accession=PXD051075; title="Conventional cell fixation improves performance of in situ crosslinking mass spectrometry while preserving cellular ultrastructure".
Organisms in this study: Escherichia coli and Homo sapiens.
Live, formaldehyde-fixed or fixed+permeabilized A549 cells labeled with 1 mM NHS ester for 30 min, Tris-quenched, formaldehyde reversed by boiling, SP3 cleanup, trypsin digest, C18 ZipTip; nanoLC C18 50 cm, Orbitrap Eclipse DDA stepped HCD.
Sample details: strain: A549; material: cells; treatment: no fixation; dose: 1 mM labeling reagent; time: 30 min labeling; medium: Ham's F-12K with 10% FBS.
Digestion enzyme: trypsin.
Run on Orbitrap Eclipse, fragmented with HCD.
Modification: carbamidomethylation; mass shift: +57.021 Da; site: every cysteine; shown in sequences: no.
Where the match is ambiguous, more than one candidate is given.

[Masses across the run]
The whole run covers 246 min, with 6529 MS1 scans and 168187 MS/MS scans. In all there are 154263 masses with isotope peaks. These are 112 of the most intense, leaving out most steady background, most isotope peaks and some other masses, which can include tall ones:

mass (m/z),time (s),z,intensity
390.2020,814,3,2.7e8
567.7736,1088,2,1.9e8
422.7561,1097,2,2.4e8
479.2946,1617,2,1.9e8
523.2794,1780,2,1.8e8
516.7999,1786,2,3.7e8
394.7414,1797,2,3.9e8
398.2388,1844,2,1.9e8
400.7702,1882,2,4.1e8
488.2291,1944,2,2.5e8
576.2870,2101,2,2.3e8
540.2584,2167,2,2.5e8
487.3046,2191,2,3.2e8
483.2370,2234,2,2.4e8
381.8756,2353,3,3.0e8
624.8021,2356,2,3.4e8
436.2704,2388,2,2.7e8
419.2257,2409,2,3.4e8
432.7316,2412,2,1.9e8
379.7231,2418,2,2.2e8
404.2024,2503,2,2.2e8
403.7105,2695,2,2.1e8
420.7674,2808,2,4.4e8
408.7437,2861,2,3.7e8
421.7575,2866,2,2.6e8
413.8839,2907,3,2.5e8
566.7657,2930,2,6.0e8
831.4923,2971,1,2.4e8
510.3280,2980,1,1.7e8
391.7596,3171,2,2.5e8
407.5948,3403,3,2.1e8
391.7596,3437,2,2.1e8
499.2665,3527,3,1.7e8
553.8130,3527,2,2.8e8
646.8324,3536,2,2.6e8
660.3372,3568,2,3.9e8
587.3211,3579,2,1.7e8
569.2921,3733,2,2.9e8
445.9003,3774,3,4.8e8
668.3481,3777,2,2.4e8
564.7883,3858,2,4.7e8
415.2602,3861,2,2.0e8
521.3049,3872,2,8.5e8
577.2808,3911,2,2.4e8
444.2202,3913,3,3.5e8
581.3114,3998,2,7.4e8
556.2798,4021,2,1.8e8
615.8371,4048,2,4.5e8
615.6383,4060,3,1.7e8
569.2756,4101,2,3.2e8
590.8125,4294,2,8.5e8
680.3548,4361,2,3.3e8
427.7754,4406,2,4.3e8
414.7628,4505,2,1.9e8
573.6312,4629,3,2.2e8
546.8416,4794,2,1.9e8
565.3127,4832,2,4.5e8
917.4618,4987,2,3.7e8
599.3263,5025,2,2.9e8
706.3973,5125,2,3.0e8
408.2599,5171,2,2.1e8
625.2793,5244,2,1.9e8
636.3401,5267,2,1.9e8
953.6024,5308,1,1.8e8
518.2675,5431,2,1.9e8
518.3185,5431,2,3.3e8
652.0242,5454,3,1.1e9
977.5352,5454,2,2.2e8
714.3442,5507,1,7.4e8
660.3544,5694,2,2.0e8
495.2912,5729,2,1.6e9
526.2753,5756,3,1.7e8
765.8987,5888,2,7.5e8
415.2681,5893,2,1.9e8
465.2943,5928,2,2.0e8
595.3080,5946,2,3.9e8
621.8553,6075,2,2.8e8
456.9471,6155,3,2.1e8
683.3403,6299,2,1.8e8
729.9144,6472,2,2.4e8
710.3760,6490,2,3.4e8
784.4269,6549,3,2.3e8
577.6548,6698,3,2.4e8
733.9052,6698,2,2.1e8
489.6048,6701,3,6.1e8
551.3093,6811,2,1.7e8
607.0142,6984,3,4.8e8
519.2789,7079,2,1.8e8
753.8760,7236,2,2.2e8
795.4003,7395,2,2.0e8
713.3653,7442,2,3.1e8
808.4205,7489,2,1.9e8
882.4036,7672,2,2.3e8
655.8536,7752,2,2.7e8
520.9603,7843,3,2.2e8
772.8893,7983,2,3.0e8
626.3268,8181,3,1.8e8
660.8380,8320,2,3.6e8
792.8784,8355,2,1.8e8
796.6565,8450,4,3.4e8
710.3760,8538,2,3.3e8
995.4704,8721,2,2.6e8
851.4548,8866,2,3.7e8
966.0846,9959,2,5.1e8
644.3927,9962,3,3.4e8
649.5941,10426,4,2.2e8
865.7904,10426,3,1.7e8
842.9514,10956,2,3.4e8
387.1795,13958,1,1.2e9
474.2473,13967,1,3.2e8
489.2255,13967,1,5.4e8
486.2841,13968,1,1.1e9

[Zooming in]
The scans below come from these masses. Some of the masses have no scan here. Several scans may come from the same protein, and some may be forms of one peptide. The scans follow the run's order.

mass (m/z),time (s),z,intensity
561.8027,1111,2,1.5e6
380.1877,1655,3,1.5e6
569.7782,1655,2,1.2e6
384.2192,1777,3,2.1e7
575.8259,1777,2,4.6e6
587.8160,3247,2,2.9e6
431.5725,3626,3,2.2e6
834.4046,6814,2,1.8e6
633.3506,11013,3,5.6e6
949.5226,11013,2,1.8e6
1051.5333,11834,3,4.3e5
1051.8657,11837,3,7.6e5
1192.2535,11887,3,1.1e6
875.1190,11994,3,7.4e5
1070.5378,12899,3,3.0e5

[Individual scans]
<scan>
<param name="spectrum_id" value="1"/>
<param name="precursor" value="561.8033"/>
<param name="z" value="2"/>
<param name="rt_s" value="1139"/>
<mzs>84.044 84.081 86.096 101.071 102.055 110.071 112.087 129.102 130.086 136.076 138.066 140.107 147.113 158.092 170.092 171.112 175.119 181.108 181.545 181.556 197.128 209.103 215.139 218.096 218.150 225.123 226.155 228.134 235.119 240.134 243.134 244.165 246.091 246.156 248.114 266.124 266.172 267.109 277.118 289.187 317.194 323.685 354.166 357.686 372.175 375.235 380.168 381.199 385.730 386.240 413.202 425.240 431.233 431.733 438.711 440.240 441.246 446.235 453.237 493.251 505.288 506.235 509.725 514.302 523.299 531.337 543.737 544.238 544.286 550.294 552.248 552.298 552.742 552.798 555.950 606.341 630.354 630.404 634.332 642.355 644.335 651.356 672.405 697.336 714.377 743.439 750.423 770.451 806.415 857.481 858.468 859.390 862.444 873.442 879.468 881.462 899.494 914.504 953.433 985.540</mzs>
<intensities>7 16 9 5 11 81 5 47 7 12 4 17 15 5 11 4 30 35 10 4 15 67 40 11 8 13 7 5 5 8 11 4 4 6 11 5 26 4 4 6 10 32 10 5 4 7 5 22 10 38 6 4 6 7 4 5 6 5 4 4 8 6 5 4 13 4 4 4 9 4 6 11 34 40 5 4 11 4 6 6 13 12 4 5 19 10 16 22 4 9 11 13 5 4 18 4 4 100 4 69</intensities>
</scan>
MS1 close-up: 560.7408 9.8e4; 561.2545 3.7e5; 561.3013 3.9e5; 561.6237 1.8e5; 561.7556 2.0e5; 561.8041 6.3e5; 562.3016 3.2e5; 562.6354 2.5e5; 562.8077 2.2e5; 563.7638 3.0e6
Assigned peaks:
175.119 → y1 +R
246.156 → y2 +A
317.194 → y3 +A
446.235 → y4 +E
630.354 → y5 +K(prop)
743.439 → y6 +I
857.481 → y7 +N
914.504 → y8 +G
985.540 → y9 +A
209.103 → b2 +HA
266.124 → b3 +G
380.168 → b4 +N
493.251 → b5 +I
806.415 → b7 +K(prop)E
158.092 → y1-NH3
248.114 → b3-H2O
181.108 → a2
552.798 → prec-H2O²⁺
84.044 → imm(E-H2O)
86.096 → imm(L/I)
102.055 → imm(E)
110.071 → imm(H)
112.087 → imm(R-NH3)
Proposed peptide: HAGNIK(prop)EAAR (90%)

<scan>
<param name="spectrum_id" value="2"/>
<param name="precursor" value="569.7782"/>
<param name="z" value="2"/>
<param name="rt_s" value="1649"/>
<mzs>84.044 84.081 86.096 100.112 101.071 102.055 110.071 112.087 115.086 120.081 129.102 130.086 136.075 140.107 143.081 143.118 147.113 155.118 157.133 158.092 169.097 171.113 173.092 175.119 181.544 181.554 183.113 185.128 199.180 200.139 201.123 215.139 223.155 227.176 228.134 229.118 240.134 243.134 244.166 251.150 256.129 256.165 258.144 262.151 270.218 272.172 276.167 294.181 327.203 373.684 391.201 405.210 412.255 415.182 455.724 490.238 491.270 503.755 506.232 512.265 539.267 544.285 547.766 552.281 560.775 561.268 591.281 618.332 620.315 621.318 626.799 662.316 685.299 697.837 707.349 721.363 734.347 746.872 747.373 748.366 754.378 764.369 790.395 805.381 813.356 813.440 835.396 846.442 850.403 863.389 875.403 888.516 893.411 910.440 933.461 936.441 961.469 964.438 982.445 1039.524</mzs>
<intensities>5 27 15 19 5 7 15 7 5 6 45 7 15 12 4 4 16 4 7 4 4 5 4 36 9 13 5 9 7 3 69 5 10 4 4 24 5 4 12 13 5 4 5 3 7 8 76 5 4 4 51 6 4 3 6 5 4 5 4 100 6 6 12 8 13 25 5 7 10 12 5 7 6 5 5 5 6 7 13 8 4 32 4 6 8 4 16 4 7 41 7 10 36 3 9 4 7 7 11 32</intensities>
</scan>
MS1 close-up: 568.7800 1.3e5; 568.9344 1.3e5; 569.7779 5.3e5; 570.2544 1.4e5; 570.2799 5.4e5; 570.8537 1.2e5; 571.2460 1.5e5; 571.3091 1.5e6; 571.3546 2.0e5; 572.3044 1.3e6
Assigned peaks:
175.119 → y1 +R
276.167 → y2 +T
405.210 → y3 +E
391.201 → y6²⁺ +GYR
910.440 → y7 +E
455.724 → y7²⁺
512.265 → y8²⁺ +L
229.118 → b2 +DL
415.182 → b4 +EG
734.347 → b6 +YR
863.389 → b7 +E
964.438 → b8 +T
158.092 → y1-NH3
544.285 → y4-NH3
707.349 → y5-NH3
764.369 → y6-NH3
893.411 → y7-NH3
503.755 → y8-NH3²⁺
201.123 → a2
835.396 → a7
936.441 → a8
560.775 → prec-H2O²⁺
561.268 → prec-NH3²⁺
215.139 → internal LE-CO
243.134 → internal LE
84.044 → imm(E-H2O)
86.096 → imm(L/I)
102.055 → imm(E)
112.087 → imm(R-NH3)
136.075 → imm(Y)
Proposed peptide: DLEGYRETR (98%)

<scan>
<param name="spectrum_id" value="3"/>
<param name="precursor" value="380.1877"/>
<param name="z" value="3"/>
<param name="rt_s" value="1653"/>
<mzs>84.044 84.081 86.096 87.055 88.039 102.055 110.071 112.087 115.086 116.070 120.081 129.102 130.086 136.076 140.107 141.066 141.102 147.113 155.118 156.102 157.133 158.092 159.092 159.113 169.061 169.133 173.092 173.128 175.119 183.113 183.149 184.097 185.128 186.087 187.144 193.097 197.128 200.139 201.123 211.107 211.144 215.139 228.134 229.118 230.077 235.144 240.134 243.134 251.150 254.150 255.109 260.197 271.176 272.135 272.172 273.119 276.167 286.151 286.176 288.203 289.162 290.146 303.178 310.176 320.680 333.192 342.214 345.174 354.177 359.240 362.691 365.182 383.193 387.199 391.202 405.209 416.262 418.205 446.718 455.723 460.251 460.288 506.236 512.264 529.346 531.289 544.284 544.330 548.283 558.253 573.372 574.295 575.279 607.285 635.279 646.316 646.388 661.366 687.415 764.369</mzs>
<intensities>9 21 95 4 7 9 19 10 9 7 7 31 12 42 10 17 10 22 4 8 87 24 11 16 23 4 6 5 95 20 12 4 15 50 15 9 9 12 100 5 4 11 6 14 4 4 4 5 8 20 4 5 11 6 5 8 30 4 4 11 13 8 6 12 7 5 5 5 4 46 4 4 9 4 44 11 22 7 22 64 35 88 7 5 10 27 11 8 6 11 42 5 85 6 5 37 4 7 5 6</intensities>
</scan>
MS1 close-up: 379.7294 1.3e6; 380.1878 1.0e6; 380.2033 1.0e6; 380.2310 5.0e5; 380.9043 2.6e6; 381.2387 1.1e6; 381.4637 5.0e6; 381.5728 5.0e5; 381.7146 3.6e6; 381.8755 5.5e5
Same neutral mass as scan 2, in a different charge state and at about the same time. The peaks in common include scan 2's b2, y1, y2, y3, y6²⁺, y7²⁺ and y8²⁺.
Assigned peaks:
175.119 → y1 +R
276.167 → y2 +T
405.209 → y3 +E
362.691 → y5²⁺ +YR
391.202 → y6²⁺ +G
455.723 → y7²⁺ +E
512.264 → y8²⁺ +L
229.118 → b2 +DL
158.092 → y1-NH3
387.199 → y3-H2O
544.284 → y4-NH3
354.177 → y5-NH3²⁺
764.369 → y6-NH3
446.718 → y7-H2O²⁺
211.107 → b2-H2O
88.039 → a1
201.123 → a2
506.236 → internal EGYR
84.044 → imm(E-H2O)
86.096 → imm(L/I)
102.055 → imm(E)
112.087 → imm(R-NH3)
136.076 → imm(Y)
Proposed peptide: DLEGYRETR (99%)
Probable second peptide in the scan: ANITAIR, charge 2, m/z 379.73; its peaks: b2 186.087, y2 288.203, y3 359.240, y4 460.288, y5 573.372, y6 687.415

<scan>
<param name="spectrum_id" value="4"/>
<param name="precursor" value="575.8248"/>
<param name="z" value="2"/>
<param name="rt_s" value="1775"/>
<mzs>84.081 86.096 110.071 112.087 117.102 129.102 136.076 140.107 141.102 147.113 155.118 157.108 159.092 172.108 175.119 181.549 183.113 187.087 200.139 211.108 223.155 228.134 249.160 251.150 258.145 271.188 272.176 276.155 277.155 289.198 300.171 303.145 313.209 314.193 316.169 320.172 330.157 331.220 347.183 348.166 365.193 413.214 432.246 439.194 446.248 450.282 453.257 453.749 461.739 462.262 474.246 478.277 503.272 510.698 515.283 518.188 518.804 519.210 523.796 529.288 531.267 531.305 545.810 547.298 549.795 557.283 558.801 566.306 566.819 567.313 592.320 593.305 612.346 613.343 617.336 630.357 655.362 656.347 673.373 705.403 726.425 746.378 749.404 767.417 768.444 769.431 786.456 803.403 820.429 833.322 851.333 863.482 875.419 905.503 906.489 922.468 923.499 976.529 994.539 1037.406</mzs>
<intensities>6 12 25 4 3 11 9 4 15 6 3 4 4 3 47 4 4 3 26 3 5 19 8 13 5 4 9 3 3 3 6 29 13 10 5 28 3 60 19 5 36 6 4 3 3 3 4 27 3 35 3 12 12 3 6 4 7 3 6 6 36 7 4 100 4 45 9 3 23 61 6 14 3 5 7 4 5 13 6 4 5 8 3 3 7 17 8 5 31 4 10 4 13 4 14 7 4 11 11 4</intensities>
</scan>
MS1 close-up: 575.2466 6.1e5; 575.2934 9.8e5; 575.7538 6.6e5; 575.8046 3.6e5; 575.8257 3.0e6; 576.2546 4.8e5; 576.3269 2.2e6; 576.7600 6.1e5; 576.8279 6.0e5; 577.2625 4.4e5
Assigned peaks:
175.119 → y1 +R
331.220 → y2 +R
446.248 → y3 +D
673.373 → y5 +NL
786.456 → y6 +L
462.262 → y7²⁺ +H
518.804 → y8²⁺ +I
228.134 → b2 +NI
365.193 → b3 +H
478.277 → b4 +L
592.320 → b5 +N
705.403 → b6 +L
820.429 → b7 +D
976.529 → b8 +R
157.108 → y1-H2O
313.209 → y2-H2O
314.193 → y2-NH3
655.362 → y5-H2O
656.347 → y5-NH3
768.444 → y6-H2O
769.431 → y6-NH3
905.503 → y7-H2O
906.489 → y7-NH3
453.257 → y7-H2O²⁺
453.749 → y7-NH3²⁺
211.108 → b2-NH3
347.183 → b3-H2O
348.166 → b3-NH3
803.403 → b7-NH3
200.139 → a2
450.282 → a4
566.819 → prec-H2O²⁺
567.313 → prec-NH3²⁺
223.155 → internal IH-CO
251.150 → internal IH
86.096 → imm(L/I)
110.071 → imm(H)
112.087 → imm(R-NH3)
Proposed peptide: NIHLNLDRR (99%)

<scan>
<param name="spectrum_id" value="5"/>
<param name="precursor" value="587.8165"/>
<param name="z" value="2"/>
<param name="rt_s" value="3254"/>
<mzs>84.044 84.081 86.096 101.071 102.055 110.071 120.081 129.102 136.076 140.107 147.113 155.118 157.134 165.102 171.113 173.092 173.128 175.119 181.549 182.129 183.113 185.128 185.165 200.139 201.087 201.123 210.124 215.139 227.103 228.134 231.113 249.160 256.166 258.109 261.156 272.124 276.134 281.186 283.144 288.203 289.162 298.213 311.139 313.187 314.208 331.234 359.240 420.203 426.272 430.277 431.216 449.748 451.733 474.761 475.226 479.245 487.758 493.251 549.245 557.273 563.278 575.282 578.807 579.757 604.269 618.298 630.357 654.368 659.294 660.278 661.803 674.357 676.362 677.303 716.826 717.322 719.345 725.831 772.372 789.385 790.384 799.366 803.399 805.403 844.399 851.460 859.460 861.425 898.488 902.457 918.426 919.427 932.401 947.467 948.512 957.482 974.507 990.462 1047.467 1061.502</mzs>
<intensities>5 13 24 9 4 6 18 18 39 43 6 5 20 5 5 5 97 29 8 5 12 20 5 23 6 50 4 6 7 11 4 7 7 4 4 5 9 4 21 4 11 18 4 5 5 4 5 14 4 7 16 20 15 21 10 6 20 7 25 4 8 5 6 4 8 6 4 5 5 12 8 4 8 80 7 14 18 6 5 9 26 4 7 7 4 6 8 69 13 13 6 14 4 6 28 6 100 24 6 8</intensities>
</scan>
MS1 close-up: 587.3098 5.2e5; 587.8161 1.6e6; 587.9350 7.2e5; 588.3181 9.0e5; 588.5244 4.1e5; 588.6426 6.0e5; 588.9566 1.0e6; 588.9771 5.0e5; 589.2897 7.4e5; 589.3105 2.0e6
Assigned peaks:
175.119 → y1 +R
289.162 → y2 +N
420.203 → y3 +M
549.245 → y4 +E
677.303 → y5 +Q
861.425 → y6 +K(prop)
431.216 → y6²⁺
974.507 → y7 +L
487.758 → y7²⁺
201.123 → b2 +TV
314.208 → b3 +L
659.294 → y5-H2O
660.278 → y5-NH3
844.399 → y6-NH3
957.482 → y7-NH3
479.245 → y7-NH3²⁺
183.113 → b2-H2O
173.128 → a2
578.807 → prec-H2O²⁺
258.109 → internal QE
298.213 → internal LK(prop)
313.187 → internal K(prop)Q
426.272 → internal LK(prop)Q
84.044 → imm(E-H2O)
86.096 → imm(L/I)
101.071 → imm(Q)
102.055 → imm(E)
Proposed peptide: TVLK(prop)QEMNR (90%)

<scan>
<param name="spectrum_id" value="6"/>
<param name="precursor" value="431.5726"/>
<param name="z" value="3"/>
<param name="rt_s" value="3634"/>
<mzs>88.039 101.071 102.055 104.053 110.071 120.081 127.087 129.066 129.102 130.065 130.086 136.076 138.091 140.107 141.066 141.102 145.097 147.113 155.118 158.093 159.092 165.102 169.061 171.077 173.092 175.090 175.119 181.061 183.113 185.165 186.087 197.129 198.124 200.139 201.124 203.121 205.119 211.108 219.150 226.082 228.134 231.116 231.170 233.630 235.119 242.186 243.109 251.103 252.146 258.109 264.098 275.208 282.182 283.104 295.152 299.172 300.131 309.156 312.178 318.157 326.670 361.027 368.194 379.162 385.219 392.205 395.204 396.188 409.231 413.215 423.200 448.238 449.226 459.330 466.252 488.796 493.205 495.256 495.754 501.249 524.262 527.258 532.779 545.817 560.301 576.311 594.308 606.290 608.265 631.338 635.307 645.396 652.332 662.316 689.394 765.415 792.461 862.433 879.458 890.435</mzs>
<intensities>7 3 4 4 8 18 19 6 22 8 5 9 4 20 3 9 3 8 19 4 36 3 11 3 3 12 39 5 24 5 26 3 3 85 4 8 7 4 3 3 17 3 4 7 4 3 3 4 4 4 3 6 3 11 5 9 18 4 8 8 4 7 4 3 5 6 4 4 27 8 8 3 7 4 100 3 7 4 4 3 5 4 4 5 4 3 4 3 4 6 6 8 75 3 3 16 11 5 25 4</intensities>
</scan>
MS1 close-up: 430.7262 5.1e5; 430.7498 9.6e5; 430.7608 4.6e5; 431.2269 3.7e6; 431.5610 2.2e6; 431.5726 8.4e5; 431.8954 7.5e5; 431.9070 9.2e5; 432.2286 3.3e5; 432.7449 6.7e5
Assigned peaks:
147.113 → y1 +K
275.208 → y2 +K
459.330 → y4 +AL
645.396 → y6 +GE
792.461 → y7 +F
488.796 → y8²⁺ +K(prop)
545.817 → y9²⁺ +N
501.249 → b4
129.102 → y1-H2O
130.086 → y1-NH3
175.090 → a2
102.055 → imm(E)
104.053 → imm(M)
120.081 → imm(F)
Proposed peptide: AMNK(prop)FGEALKK (40%)

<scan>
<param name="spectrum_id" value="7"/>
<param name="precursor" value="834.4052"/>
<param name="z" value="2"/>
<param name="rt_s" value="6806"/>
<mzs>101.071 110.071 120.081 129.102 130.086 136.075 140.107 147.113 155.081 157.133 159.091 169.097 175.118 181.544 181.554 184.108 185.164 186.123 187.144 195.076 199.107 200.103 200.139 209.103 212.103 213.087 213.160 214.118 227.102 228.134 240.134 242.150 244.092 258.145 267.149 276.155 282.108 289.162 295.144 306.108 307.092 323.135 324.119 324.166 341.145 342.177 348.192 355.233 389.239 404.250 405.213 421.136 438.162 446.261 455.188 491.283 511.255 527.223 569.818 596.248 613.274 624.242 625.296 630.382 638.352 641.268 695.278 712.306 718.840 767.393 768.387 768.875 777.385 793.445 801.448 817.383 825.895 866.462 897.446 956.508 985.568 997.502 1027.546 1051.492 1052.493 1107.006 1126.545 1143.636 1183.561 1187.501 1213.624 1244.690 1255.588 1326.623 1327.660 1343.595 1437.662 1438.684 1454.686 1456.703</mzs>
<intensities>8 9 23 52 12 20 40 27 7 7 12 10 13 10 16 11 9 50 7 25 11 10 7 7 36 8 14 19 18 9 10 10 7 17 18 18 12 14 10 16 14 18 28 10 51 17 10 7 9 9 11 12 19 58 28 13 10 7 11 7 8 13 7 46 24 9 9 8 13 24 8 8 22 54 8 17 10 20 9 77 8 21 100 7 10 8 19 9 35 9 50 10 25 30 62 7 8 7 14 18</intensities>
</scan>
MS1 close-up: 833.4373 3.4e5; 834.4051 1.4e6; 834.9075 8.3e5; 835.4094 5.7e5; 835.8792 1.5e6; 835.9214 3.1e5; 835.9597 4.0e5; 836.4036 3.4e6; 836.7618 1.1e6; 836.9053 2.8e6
Assigned peaks:
147.113 → y1 +K
276.155 → y2 +E
389.239 → y3 +L
446.261 → y4 +G
630.382 → y5 +K(prop)
793.445 → y6 +Y
956.508 → y7 +Y
1027.546 → y8 +A
1213.624 → y9 +W
1327.660 → y10 +N
1456.703 → y11 +E
777.385 → y12²⁺ +P
212.103 → b2 +NP
341.145 → b3 +E
455.188 → b4 +N
641.268 → b5 +W
712.306 → b6 +A
129.102 → y1-H2O
130.086 → y1-NH3
258.145 → y2-H2O
768.387 → y12-H2O²⁺
768.875 → y12-NH3²⁺
195.076 → b2-NH3
323.135 → b3-H2O
324.119 → b3-NH3
438.162 → b4-NH3
624.242 → b5-NH3
695.278 → b6-NH3
184.108 → a2
613.274 → a5
825.895 → prec-NH3²⁺
199.107 → internal PE-CO
227.102 → internal PE
242.150 → internal K(prop)G
244.092 → internal EN
348.192 → internal YK(prop)
355.233 → internal K(prop)GL
405.213 → internal YK(prop)G
511.255 → internal YYK(prop)
527.223 → internal PENW
136.075 → imm(Y)
159.091 → imm(W)
Proposed peptide: NPENWAYYK(prop)GLEK (90%)

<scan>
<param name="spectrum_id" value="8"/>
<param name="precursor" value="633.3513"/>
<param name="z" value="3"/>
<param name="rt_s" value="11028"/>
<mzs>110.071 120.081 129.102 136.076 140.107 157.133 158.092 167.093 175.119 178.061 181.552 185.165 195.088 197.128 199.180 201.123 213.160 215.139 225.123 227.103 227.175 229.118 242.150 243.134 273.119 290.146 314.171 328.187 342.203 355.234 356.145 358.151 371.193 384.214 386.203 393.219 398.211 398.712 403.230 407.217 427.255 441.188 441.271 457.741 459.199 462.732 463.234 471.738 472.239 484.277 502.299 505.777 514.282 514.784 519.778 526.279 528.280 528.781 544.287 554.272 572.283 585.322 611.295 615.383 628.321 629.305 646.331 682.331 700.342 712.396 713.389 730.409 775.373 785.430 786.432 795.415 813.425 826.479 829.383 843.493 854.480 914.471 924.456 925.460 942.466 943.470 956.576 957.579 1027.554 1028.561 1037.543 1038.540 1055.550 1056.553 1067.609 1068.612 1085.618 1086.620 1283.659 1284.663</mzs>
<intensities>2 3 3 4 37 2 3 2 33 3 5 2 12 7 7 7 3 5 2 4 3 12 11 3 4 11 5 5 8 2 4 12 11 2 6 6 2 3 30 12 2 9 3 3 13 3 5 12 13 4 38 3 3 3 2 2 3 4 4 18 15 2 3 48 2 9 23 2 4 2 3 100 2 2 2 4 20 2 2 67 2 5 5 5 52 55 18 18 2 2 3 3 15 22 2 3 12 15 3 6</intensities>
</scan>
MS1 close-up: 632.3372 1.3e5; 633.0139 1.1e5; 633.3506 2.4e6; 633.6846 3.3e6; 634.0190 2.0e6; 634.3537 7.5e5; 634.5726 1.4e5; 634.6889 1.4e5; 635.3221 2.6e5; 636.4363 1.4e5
Assigned peaks:
175.119 → y1 +R
290.146 → y2 +D
403.230 → y3 +L
502.299 → y4 +V
615.383 → y5 +L
730.409 → y6 +D
843.493 → y7 +I
956.576 → y8 +I
1085.618 → y9 +E
195.088 → b2 +GH
358.151 → b3 +Y
459.199 → b4 +T
572.283 → b5 +I
629.305 → b6 +G
813.425 → b7 +K(prop)
407.217 → b7²⁺
942.466 → b8 +E
471.738 → b8²⁺
1055.550 → b9 +I
528.280 → b9²⁺
1283.659 → b11 +ID
158.092 → y1-NH3
273.119 → y2-NH3
386.203 → y3-NH3
712.396 → y6-H2O
713.389 → y6-NH3
1067.609 → y9-H2O
441.188 → b4-H2O
554.272 → b5-H2O
611.295 → b6-H2O
795.415 → b7-H2O
398.211 → b7-H2O²⁺
924.456 → b8-H2O
462.732 → b8-H2O²⁺
1037.543 → b9-H2O
167.093 → a2
544.287 → a5
785.430 → a7
914.471 → a8
1027.554 → a9
185.165 → internal LV-CO
197.128 → internal TI-H2O
199.180 → internal II-CO
201.123 → internal ID-CO
213.160 → internal LV
215.139 → internal TI
225.123 → internal EI-H2O
227.175 → internal II
229.118 → internal ID
242.150 → internal GK(prop)
243.134 → internal EI
314.171 → internal K(prop)E
328.187 → internal DLV
342.203 → internal IID
355.234 → internal IGK(prop)
371.193 → internal GK(prop)E
427.255 → internal K(prop)EI
441.271 → internal IDLV
484.277 → internal IGK(prop)E
110.071 → imm(H)
136.076 → imm(Y)
472.239 → b8²⁺ iso1
528.781 → b9²⁺ iso1
925.460 → b8-H2O iso1
943.470 → b8 iso1
957.579 → y8 iso1
1028.561 → a9 iso1
1038.540 → b9-H2O iso1
1068.612 → y9-H2O iso1
1086.620 → y9 iso1
Proposed peptide: GHYTIGK(prop)EIIDLVLDR (90%)

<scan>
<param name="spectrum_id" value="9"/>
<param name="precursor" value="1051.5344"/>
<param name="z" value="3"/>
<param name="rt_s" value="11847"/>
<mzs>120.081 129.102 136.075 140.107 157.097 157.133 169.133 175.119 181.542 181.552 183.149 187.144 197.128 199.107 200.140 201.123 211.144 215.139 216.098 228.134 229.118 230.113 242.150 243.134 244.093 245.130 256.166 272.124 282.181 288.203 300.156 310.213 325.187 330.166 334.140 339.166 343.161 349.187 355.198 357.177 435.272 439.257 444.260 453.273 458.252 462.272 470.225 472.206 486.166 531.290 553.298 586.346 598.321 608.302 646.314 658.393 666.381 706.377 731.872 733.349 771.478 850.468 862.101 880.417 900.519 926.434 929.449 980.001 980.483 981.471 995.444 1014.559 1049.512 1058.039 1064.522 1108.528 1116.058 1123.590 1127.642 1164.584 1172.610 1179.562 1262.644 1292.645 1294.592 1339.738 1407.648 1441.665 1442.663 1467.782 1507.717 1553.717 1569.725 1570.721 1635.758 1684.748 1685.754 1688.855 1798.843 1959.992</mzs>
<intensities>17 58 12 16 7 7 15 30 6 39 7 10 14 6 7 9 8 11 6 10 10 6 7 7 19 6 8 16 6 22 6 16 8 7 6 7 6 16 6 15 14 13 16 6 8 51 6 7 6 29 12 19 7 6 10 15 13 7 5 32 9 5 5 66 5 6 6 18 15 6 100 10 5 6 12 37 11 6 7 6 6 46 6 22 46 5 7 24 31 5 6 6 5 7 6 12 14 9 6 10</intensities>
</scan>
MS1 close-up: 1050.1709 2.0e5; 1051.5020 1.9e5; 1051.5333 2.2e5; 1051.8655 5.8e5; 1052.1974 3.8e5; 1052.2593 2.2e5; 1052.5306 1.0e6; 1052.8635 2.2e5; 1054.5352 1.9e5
Assigned peaks:
175.119 → y1 +R
288.203 → y2 +I
531.290 → y4 +NE
646.314 → y5 +D
733.349 → y6 +S
880.417 → y7 +F
995.444 → y8 +D
1108.528 → y9 +I
1179.562 → y10 +A
1294.592 → y11 +D
1441.665 → y12 +F
1569.725 → y13 +Q
1684.748 → y14 +D
230.113 → internal GAT
242.150 → internal LGA
300.156 → internal DAI
310.213 → internal IPV
330.166 → internal TLD
334.140 → internal FDA
339.166 → internal IEN-H2O
357.177 → internal IEN
439.257 → internal PVIE
472.206 → internal DNEI
553.298 → internal PVIEN
666.381 → internal PVIENL
120.081 → imm(F)
136.075 → imm(Y)
1442.663 → y12 iso1
1570.721 → y13 iso1
1685.754 → y14 iso1
Proposed peptide: YK(prop)IPVIENLGATLDQFDAIDFSDNEIR (90%)

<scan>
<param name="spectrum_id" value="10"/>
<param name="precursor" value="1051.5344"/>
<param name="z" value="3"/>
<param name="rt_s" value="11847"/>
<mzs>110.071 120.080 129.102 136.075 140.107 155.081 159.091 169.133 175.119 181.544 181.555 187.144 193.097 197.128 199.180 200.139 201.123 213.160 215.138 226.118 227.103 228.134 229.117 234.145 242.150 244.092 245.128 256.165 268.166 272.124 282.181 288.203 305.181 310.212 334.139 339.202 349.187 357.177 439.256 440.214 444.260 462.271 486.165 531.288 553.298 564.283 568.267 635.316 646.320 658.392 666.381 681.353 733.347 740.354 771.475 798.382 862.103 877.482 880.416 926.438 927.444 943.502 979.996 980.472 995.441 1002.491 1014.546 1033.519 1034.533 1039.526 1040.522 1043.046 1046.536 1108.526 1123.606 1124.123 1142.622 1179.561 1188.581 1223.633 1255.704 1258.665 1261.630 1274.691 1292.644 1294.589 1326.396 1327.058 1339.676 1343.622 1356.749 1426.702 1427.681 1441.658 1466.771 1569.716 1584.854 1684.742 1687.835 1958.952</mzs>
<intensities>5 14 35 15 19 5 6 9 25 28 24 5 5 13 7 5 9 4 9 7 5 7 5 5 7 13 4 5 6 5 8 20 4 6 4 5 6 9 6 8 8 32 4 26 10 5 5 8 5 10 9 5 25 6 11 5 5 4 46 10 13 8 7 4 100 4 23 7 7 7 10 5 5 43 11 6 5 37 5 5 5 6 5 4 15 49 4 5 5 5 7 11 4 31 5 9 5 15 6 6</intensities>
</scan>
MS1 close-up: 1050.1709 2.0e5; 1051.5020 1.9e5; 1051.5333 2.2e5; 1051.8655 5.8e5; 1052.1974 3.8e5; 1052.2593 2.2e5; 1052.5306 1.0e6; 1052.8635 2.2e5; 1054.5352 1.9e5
Same precursor as scan 9 and at about the same time. The peaks in common include scan 9's y7, y8, y9, y10, y11, y12, y13 and y14.
Assigned peaks:
175.119 → y1 +R
288.203 → y2 +I
531.288 → y4 +NE
646.320 → y5 +D
733.347 → y6 +S
880.416 → y7 +F
995.441 → y8 +D
1108.526 → y9 +I
1179.561 → y10 +A
1294.589 → y11 +D
1441.658 → y12 +F
1569.716 → y13 +Q
1684.742 → y14 +D
169.133 → internal PV-CO
187.144 → internal TL-CO
197.128 → internal PV
200.139 → internal NL-CO
201.123 → internal LD-CO
213.160 → internal VI
215.138 → internal TL
228.134 → internal NL
229.117 → internal LD
242.150 → internal LGA
244.092 → internal EN
310.212 → internal IPV
334.139 → internal FDA
357.177 → internal IEN
439.256 → internal PVIE
553.298 → internal PVIEN
666.381 → internal PVIENL
120.080 → imm(F)
136.075 → imm(Y)
Proposed peptide: YK(prop)IPVIENLGATLDQFDAIDFSDNEIR (90%)

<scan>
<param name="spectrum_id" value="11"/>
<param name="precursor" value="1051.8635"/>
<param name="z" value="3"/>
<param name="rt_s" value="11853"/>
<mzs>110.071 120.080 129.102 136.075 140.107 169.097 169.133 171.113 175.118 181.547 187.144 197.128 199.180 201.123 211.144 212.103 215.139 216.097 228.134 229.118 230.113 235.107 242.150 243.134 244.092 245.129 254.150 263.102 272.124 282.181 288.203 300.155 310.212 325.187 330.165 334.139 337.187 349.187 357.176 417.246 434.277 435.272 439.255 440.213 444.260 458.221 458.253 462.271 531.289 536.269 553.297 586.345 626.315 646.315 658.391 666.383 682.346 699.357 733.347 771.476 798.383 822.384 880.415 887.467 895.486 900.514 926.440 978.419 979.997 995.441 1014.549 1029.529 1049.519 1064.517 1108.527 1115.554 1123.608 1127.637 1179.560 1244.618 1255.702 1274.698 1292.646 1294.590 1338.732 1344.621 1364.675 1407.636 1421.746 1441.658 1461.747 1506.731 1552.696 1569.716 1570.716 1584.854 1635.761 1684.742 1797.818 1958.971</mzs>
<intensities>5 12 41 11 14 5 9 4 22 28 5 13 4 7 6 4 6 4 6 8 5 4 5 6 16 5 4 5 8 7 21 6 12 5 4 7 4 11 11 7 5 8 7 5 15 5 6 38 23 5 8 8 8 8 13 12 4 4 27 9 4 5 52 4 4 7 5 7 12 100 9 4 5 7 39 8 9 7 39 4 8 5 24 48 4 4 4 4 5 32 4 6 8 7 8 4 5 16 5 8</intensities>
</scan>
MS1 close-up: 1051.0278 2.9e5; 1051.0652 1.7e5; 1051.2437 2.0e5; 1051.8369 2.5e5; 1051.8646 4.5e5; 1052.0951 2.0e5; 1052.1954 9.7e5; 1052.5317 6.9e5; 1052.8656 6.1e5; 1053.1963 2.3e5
Compared with scan 9, this peptide measures about 0.99 Da heavier. The peaks in common include that scan's y7, y8, y9, y10, y11, y12, y13 and y14.
Assigned peaks:
175.118 → y1 +R
288.203 → y2 +I
417.246 → y3 +E
531.289 → y4 +N
646.315 → y5 +D
733.347 → y6 +S
880.415 → y7 +F
995.441 → y8 +D
1108.527 → y9 +I
1179.560 → y10 +A
1294.590 → y11 +D
1441.658 → y12 +F
1569.716 → y13 +Q
1684.742 → y14 +D
1797.818 → y15 +L
349.187 → b3 +GYK
462.271 → b4 +I
658.391 → b6 +PV
771.476 → b7 +I
900.514 → b8 +E
1127.637 → b10 +NL
1255.702 → b12 +GA
1584.854 → b15 +TLD
978.419 → y8-NH3
1552.696 → y13-NH3
444.260 → b4-H2O
1338.732 → b13-H2O
434.277 → a4
169.133 → internal PV-CO
171.113 → internal LG
187.144 → internal TL-CO
197.128 → internal PV
201.123 → internal LD-CO
211.144 → internal IP
212.103 → internal GAT-H2O
215.139 → internal TL
216.097 → internal EN-CO
228.134 → internal NL
229.118 → internal LD
230.113 → internal GAT
235.107 → internal FS
242.150 → internal LGA
243.134 → internal IE
244.092 → internal EN
263.102 → internal FD
300.155 → internal DAI
310.212 → internal IPV
330.165 → internal TLD
334.139 → internal FDA
357.176 → internal IEN
439.255 → internal PVIE
458.221 → internal TLDQ
553.297 → internal PVIEN
666.383 → internal PVIENL
120.080 → imm(F)
136.075 → imm(Y)
1570.716 → y13 iso1
Proposed peptide: GYKIPVIENLGATLDQFDAIDFSDNEIR (99%)

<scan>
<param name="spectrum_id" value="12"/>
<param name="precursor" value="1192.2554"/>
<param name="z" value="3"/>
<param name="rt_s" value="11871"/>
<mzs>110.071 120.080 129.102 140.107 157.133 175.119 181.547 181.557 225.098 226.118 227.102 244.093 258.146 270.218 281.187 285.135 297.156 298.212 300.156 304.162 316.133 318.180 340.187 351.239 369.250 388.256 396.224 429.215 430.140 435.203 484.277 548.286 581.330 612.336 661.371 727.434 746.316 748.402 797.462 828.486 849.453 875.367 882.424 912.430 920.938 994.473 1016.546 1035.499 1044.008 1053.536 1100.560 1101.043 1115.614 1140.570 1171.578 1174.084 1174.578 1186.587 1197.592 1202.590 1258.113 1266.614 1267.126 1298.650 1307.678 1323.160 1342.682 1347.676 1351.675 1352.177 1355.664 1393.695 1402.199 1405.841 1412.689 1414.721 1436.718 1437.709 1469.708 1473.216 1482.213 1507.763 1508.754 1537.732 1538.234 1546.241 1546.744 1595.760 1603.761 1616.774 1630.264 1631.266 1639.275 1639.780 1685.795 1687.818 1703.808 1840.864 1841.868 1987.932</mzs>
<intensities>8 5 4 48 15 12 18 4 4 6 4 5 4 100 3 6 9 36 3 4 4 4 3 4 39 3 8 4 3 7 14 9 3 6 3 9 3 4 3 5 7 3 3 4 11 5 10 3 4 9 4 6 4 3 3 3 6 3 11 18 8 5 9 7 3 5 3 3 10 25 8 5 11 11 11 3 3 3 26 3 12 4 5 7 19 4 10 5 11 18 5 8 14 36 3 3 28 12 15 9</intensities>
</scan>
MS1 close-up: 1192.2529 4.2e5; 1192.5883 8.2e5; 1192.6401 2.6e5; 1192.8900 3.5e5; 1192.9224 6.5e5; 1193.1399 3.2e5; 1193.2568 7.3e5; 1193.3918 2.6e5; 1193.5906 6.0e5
Assigned peaks:
175.119 → y1 +R
304.162 → y2 +E
435.203 → y3 +M
548.286 → y4 +L
661.371 → y5 +L
748.402 → y6 +S
849.453 → y7 +T
1053.536 → y9 +GF
1140.570 → y10 +S
1197.592 → y11 +G
1298.650 → y12 +T
1355.664 → y13 +G
1412.689 → y14 +G
1469.708 → y15 +G
1616.774 → y16 +F
1703.808 → y17 +S
1840.864 → y18 +H
920.938 → y18²⁺
1987.932 → y19 +F
994.473 → y19²⁺
1044.008 → y20²⁺ +V
1174.084 → y22²⁺ +FL
1202.590 → y23²⁺ +G
1266.614 → y24²⁺ +Q
1323.160 → y25²⁺ +L
1351.675 → y26²⁺ +G
1402.199 → y27²⁺ +T
1482.213 → y28²⁺ +C
1546.241 → y29²⁺ +Q
1603.761 → y30²⁺ +D
1639.275 → y31²⁺ +A
298.212 → b2 +K(prop)L
369.250 → b3 +A
484.277 → b4 +D
612.336 → b5 +Q
1171.578 → b10
1685.795 → y17-H2O
1035.499 → y20-NH3²⁺
1258.113 → y24-NH3²⁺
1393.695 → y27-NH3²⁺
1473.216 → y28-H2O²⁺
1537.732 → y29-NH3²⁺
1630.264 → y31-H2O²⁺
281.187 → b2-NH3
351.239 → b3-H2O
912.430 → b8-H2O
157.133 → a1
270.218 → a2
1186.587 → prec-NH3³⁺
225.098 → internal HS
244.093 → internal DQ
285.135 → internal FH
300.156 → internal LAD
318.180 → internal GFL
110.071 → imm(H)
120.080 → imm(F)
1174.578 → y22²⁺ iso1
1267.126 → y24²⁺ iso1
1352.177 → y26²⁺ iso1
1538.234 → y29-NH3²⁺ iso1
1546.744 → y29²⁺ iso1
1639.780 → y31²⁺ iso1
1841.868 → y18 iso1
Proposed peptide: K(prop)LADQCTGLQGFLVFHSFGGGTGSGFTSLLMER (90%)

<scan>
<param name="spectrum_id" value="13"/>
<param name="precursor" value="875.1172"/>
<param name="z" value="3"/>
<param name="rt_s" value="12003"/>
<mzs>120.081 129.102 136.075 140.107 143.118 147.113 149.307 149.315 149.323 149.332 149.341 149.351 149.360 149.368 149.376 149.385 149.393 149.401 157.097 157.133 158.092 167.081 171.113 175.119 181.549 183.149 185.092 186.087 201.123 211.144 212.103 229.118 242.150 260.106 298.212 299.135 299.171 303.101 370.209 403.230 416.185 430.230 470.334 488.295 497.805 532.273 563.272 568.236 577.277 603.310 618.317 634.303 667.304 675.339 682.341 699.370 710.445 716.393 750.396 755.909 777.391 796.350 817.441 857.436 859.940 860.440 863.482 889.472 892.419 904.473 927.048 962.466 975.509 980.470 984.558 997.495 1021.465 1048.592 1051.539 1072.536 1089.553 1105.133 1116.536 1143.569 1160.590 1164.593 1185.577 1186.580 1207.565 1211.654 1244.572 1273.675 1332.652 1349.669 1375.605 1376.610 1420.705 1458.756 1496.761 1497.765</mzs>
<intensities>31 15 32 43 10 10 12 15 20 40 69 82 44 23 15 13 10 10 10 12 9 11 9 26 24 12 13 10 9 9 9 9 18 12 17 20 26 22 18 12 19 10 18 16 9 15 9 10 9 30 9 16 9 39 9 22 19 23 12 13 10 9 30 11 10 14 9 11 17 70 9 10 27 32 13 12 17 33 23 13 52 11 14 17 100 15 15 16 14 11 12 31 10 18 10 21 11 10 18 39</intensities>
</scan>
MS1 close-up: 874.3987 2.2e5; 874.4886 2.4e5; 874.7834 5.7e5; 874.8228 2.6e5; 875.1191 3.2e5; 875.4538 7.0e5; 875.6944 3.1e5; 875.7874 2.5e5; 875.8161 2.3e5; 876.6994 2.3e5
Assigned peaks:
175.119 → y1 +R
403.230 → y3 +VE
532.273 → y4 +E
603.310 → y5 +A
716.393 → y6 +L
817.441 → y7 +T
904.473 → y8 +S
975.509 → y9 +A
1089.553 → y10 +N
1160.590 → y11 +A
1273.675 → y12 +I
1458.756 → y14 +NA
212.103 → b3 +GGP
299.135 → b4 +S
568.236 → b7 +PGD
667.304 → b8 +V
796.350 → b9 +E
980.470 → b11 +AI
1164.593 → b12 +K(prop)
1349.669 → b14 +NA
675.339 → b14²⁺
859.940 → b18²⁺
158.092 → y1-NH3
699.370 → y6-NH3
1072.536 → y10-NH3
1143.569 → y11-NH3
962.466 → b11-H2O
1332.652 → b14-NH3
299.171 → internal NAI
370.209 → internal K(prop)NA
860.440 → b18²⁺ iso1
Proposed peptide: GGPSPGDVEAIK(prop)NAIANASTLAEVER selected as M+1 (90%)

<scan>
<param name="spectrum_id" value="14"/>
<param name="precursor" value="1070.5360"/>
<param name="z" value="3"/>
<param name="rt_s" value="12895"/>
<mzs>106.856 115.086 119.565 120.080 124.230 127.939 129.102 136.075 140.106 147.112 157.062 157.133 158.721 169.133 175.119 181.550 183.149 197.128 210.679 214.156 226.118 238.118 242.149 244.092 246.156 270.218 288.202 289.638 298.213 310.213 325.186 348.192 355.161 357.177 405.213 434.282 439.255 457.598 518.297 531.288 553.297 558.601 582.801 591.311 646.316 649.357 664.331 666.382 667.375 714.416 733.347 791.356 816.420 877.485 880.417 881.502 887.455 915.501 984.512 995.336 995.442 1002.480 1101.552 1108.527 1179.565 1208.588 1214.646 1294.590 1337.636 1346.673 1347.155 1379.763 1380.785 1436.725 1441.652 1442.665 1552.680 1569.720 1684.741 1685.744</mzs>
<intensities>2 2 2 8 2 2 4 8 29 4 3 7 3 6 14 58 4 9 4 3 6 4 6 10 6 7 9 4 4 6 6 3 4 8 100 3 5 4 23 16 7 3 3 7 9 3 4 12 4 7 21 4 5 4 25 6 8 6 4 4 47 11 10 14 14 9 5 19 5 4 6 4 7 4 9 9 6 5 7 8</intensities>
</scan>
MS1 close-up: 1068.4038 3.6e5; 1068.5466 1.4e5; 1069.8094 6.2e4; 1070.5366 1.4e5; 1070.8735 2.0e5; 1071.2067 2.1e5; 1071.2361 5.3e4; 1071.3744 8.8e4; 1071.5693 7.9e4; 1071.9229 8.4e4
Against scan 11, the neutral mass is about 56.02 Da heavier. Shared peaks include that scan's y7, y8, y9, y10, y11, y12, y13 and y14. Shifted by that mass: that scan's b3 to 405.213, b4 to 518.297, b6 to 714.416.
Assigned peaks:
175.119 → y1 +R
288.202 → y2 +I
531.288 → y4 +NE
646.316 → y5 +D
733.347 → y6 +S
880.417 → y7 +F
995.442 → y8 +D
1108.527 → y9 +I
1179.565 → y10 +A
1294.590 → y11 +D
1441.652 → y12 +F
1569.720 → y13 +Q
1684.741 → y14 +D
405.213 → b3 +GYK(prop)
518.297 → b4 +I
714.416 → b6 +PV
1552.680 → y13-NH3
169.133 → internal PV-CO
197.128 → internal PV
242.149 → internal LGA
244.092 → internal EN
270.218 → internal K(prop)I-CO
298.213 → internal K(prop)I
310.213 → internal IPV
348.192 → internal YK(prop)
357.177 → internal IEN
439.255 → internal PVIE
553.297 → internal PVIEN
666.382 → internal PVIENL
120.080 → imm(F)
136.075 → imm(Y)
1442.665 → y12 iso1
1685.744 → y14 iso1
Proposed peptide: GYK(prop)IPVIENLGATLDQFDAIDFSDNEIR (90%)

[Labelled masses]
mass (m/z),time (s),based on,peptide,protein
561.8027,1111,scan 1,HAGNIK(prop)EAAR,NAA15
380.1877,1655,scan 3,DLEGYRETR,NAA15 (or a close relative)
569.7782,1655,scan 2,DLEGYRETR,NAA15 (or a close relative)
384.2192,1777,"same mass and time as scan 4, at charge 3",NIHLNLDRR,RBM8A
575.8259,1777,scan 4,NIHLNLDRR,RBM8A
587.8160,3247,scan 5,TVLK(prop)QEMNR,NAA15
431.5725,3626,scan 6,AMNK(prop)FGEALKK (only a guess),"NAA15, if the peptide is right"
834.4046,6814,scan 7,NPENWAYYK(prop)GLEK,NAA15
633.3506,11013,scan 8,GHYTIGK(prop)EIIDLVLDR,TUBA1B (or a close relative)
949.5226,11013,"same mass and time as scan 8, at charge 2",GHYTIGK(prop)EIIDLVLDR,TUBA1B (or a close relative)
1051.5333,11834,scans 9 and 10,YK(prop)IPVIENLGATLDQFDAIDFSDNEIR,SNRPA1
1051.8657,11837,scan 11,GYKIPVIENLGATLDQFDAIDFSDNEIR,SNRPA1
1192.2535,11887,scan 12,K(prop)LADQCTGLQGFLVFHSFGGGTGSGFTSLLMER,TUBA1B (or a close relative)
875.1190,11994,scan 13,GGPSPGDVEAIK(prop)NAIANASTLAEVER selected as M+1,SNRPA1
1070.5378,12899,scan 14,GYK(prop)IPVIENLGATLDQFDAIDFSDNEIR,SNRPA1

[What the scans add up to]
- Scans 1, 2, 3, 5 and 7: 4 peptides of N-alpha-acetyltransferase 15, NatA auxiliary subunit (NAA15, Q9BXJ9). These scans cover residues 129-137, 254-266, 420-429 and 732-740 of its 866 residues. 1 of the peptides could also come from a close relative. Scan 6 may belong here too.
- Scans 8 and 12: 2 peptides of Tubulin alpha-1B chain (TUBA1B, P68363). These scans cover residues 106-121 and 124-156 of its 451 residues. Each could also come from a close relative.
- Scans 9, 10, 11, 13 and 14: 3 peptides of U2 small nuclear ribonucleoprotein A' (SNRPA1, P09661). These scans cover residues 28-55 and 194-219 of its 255 residues.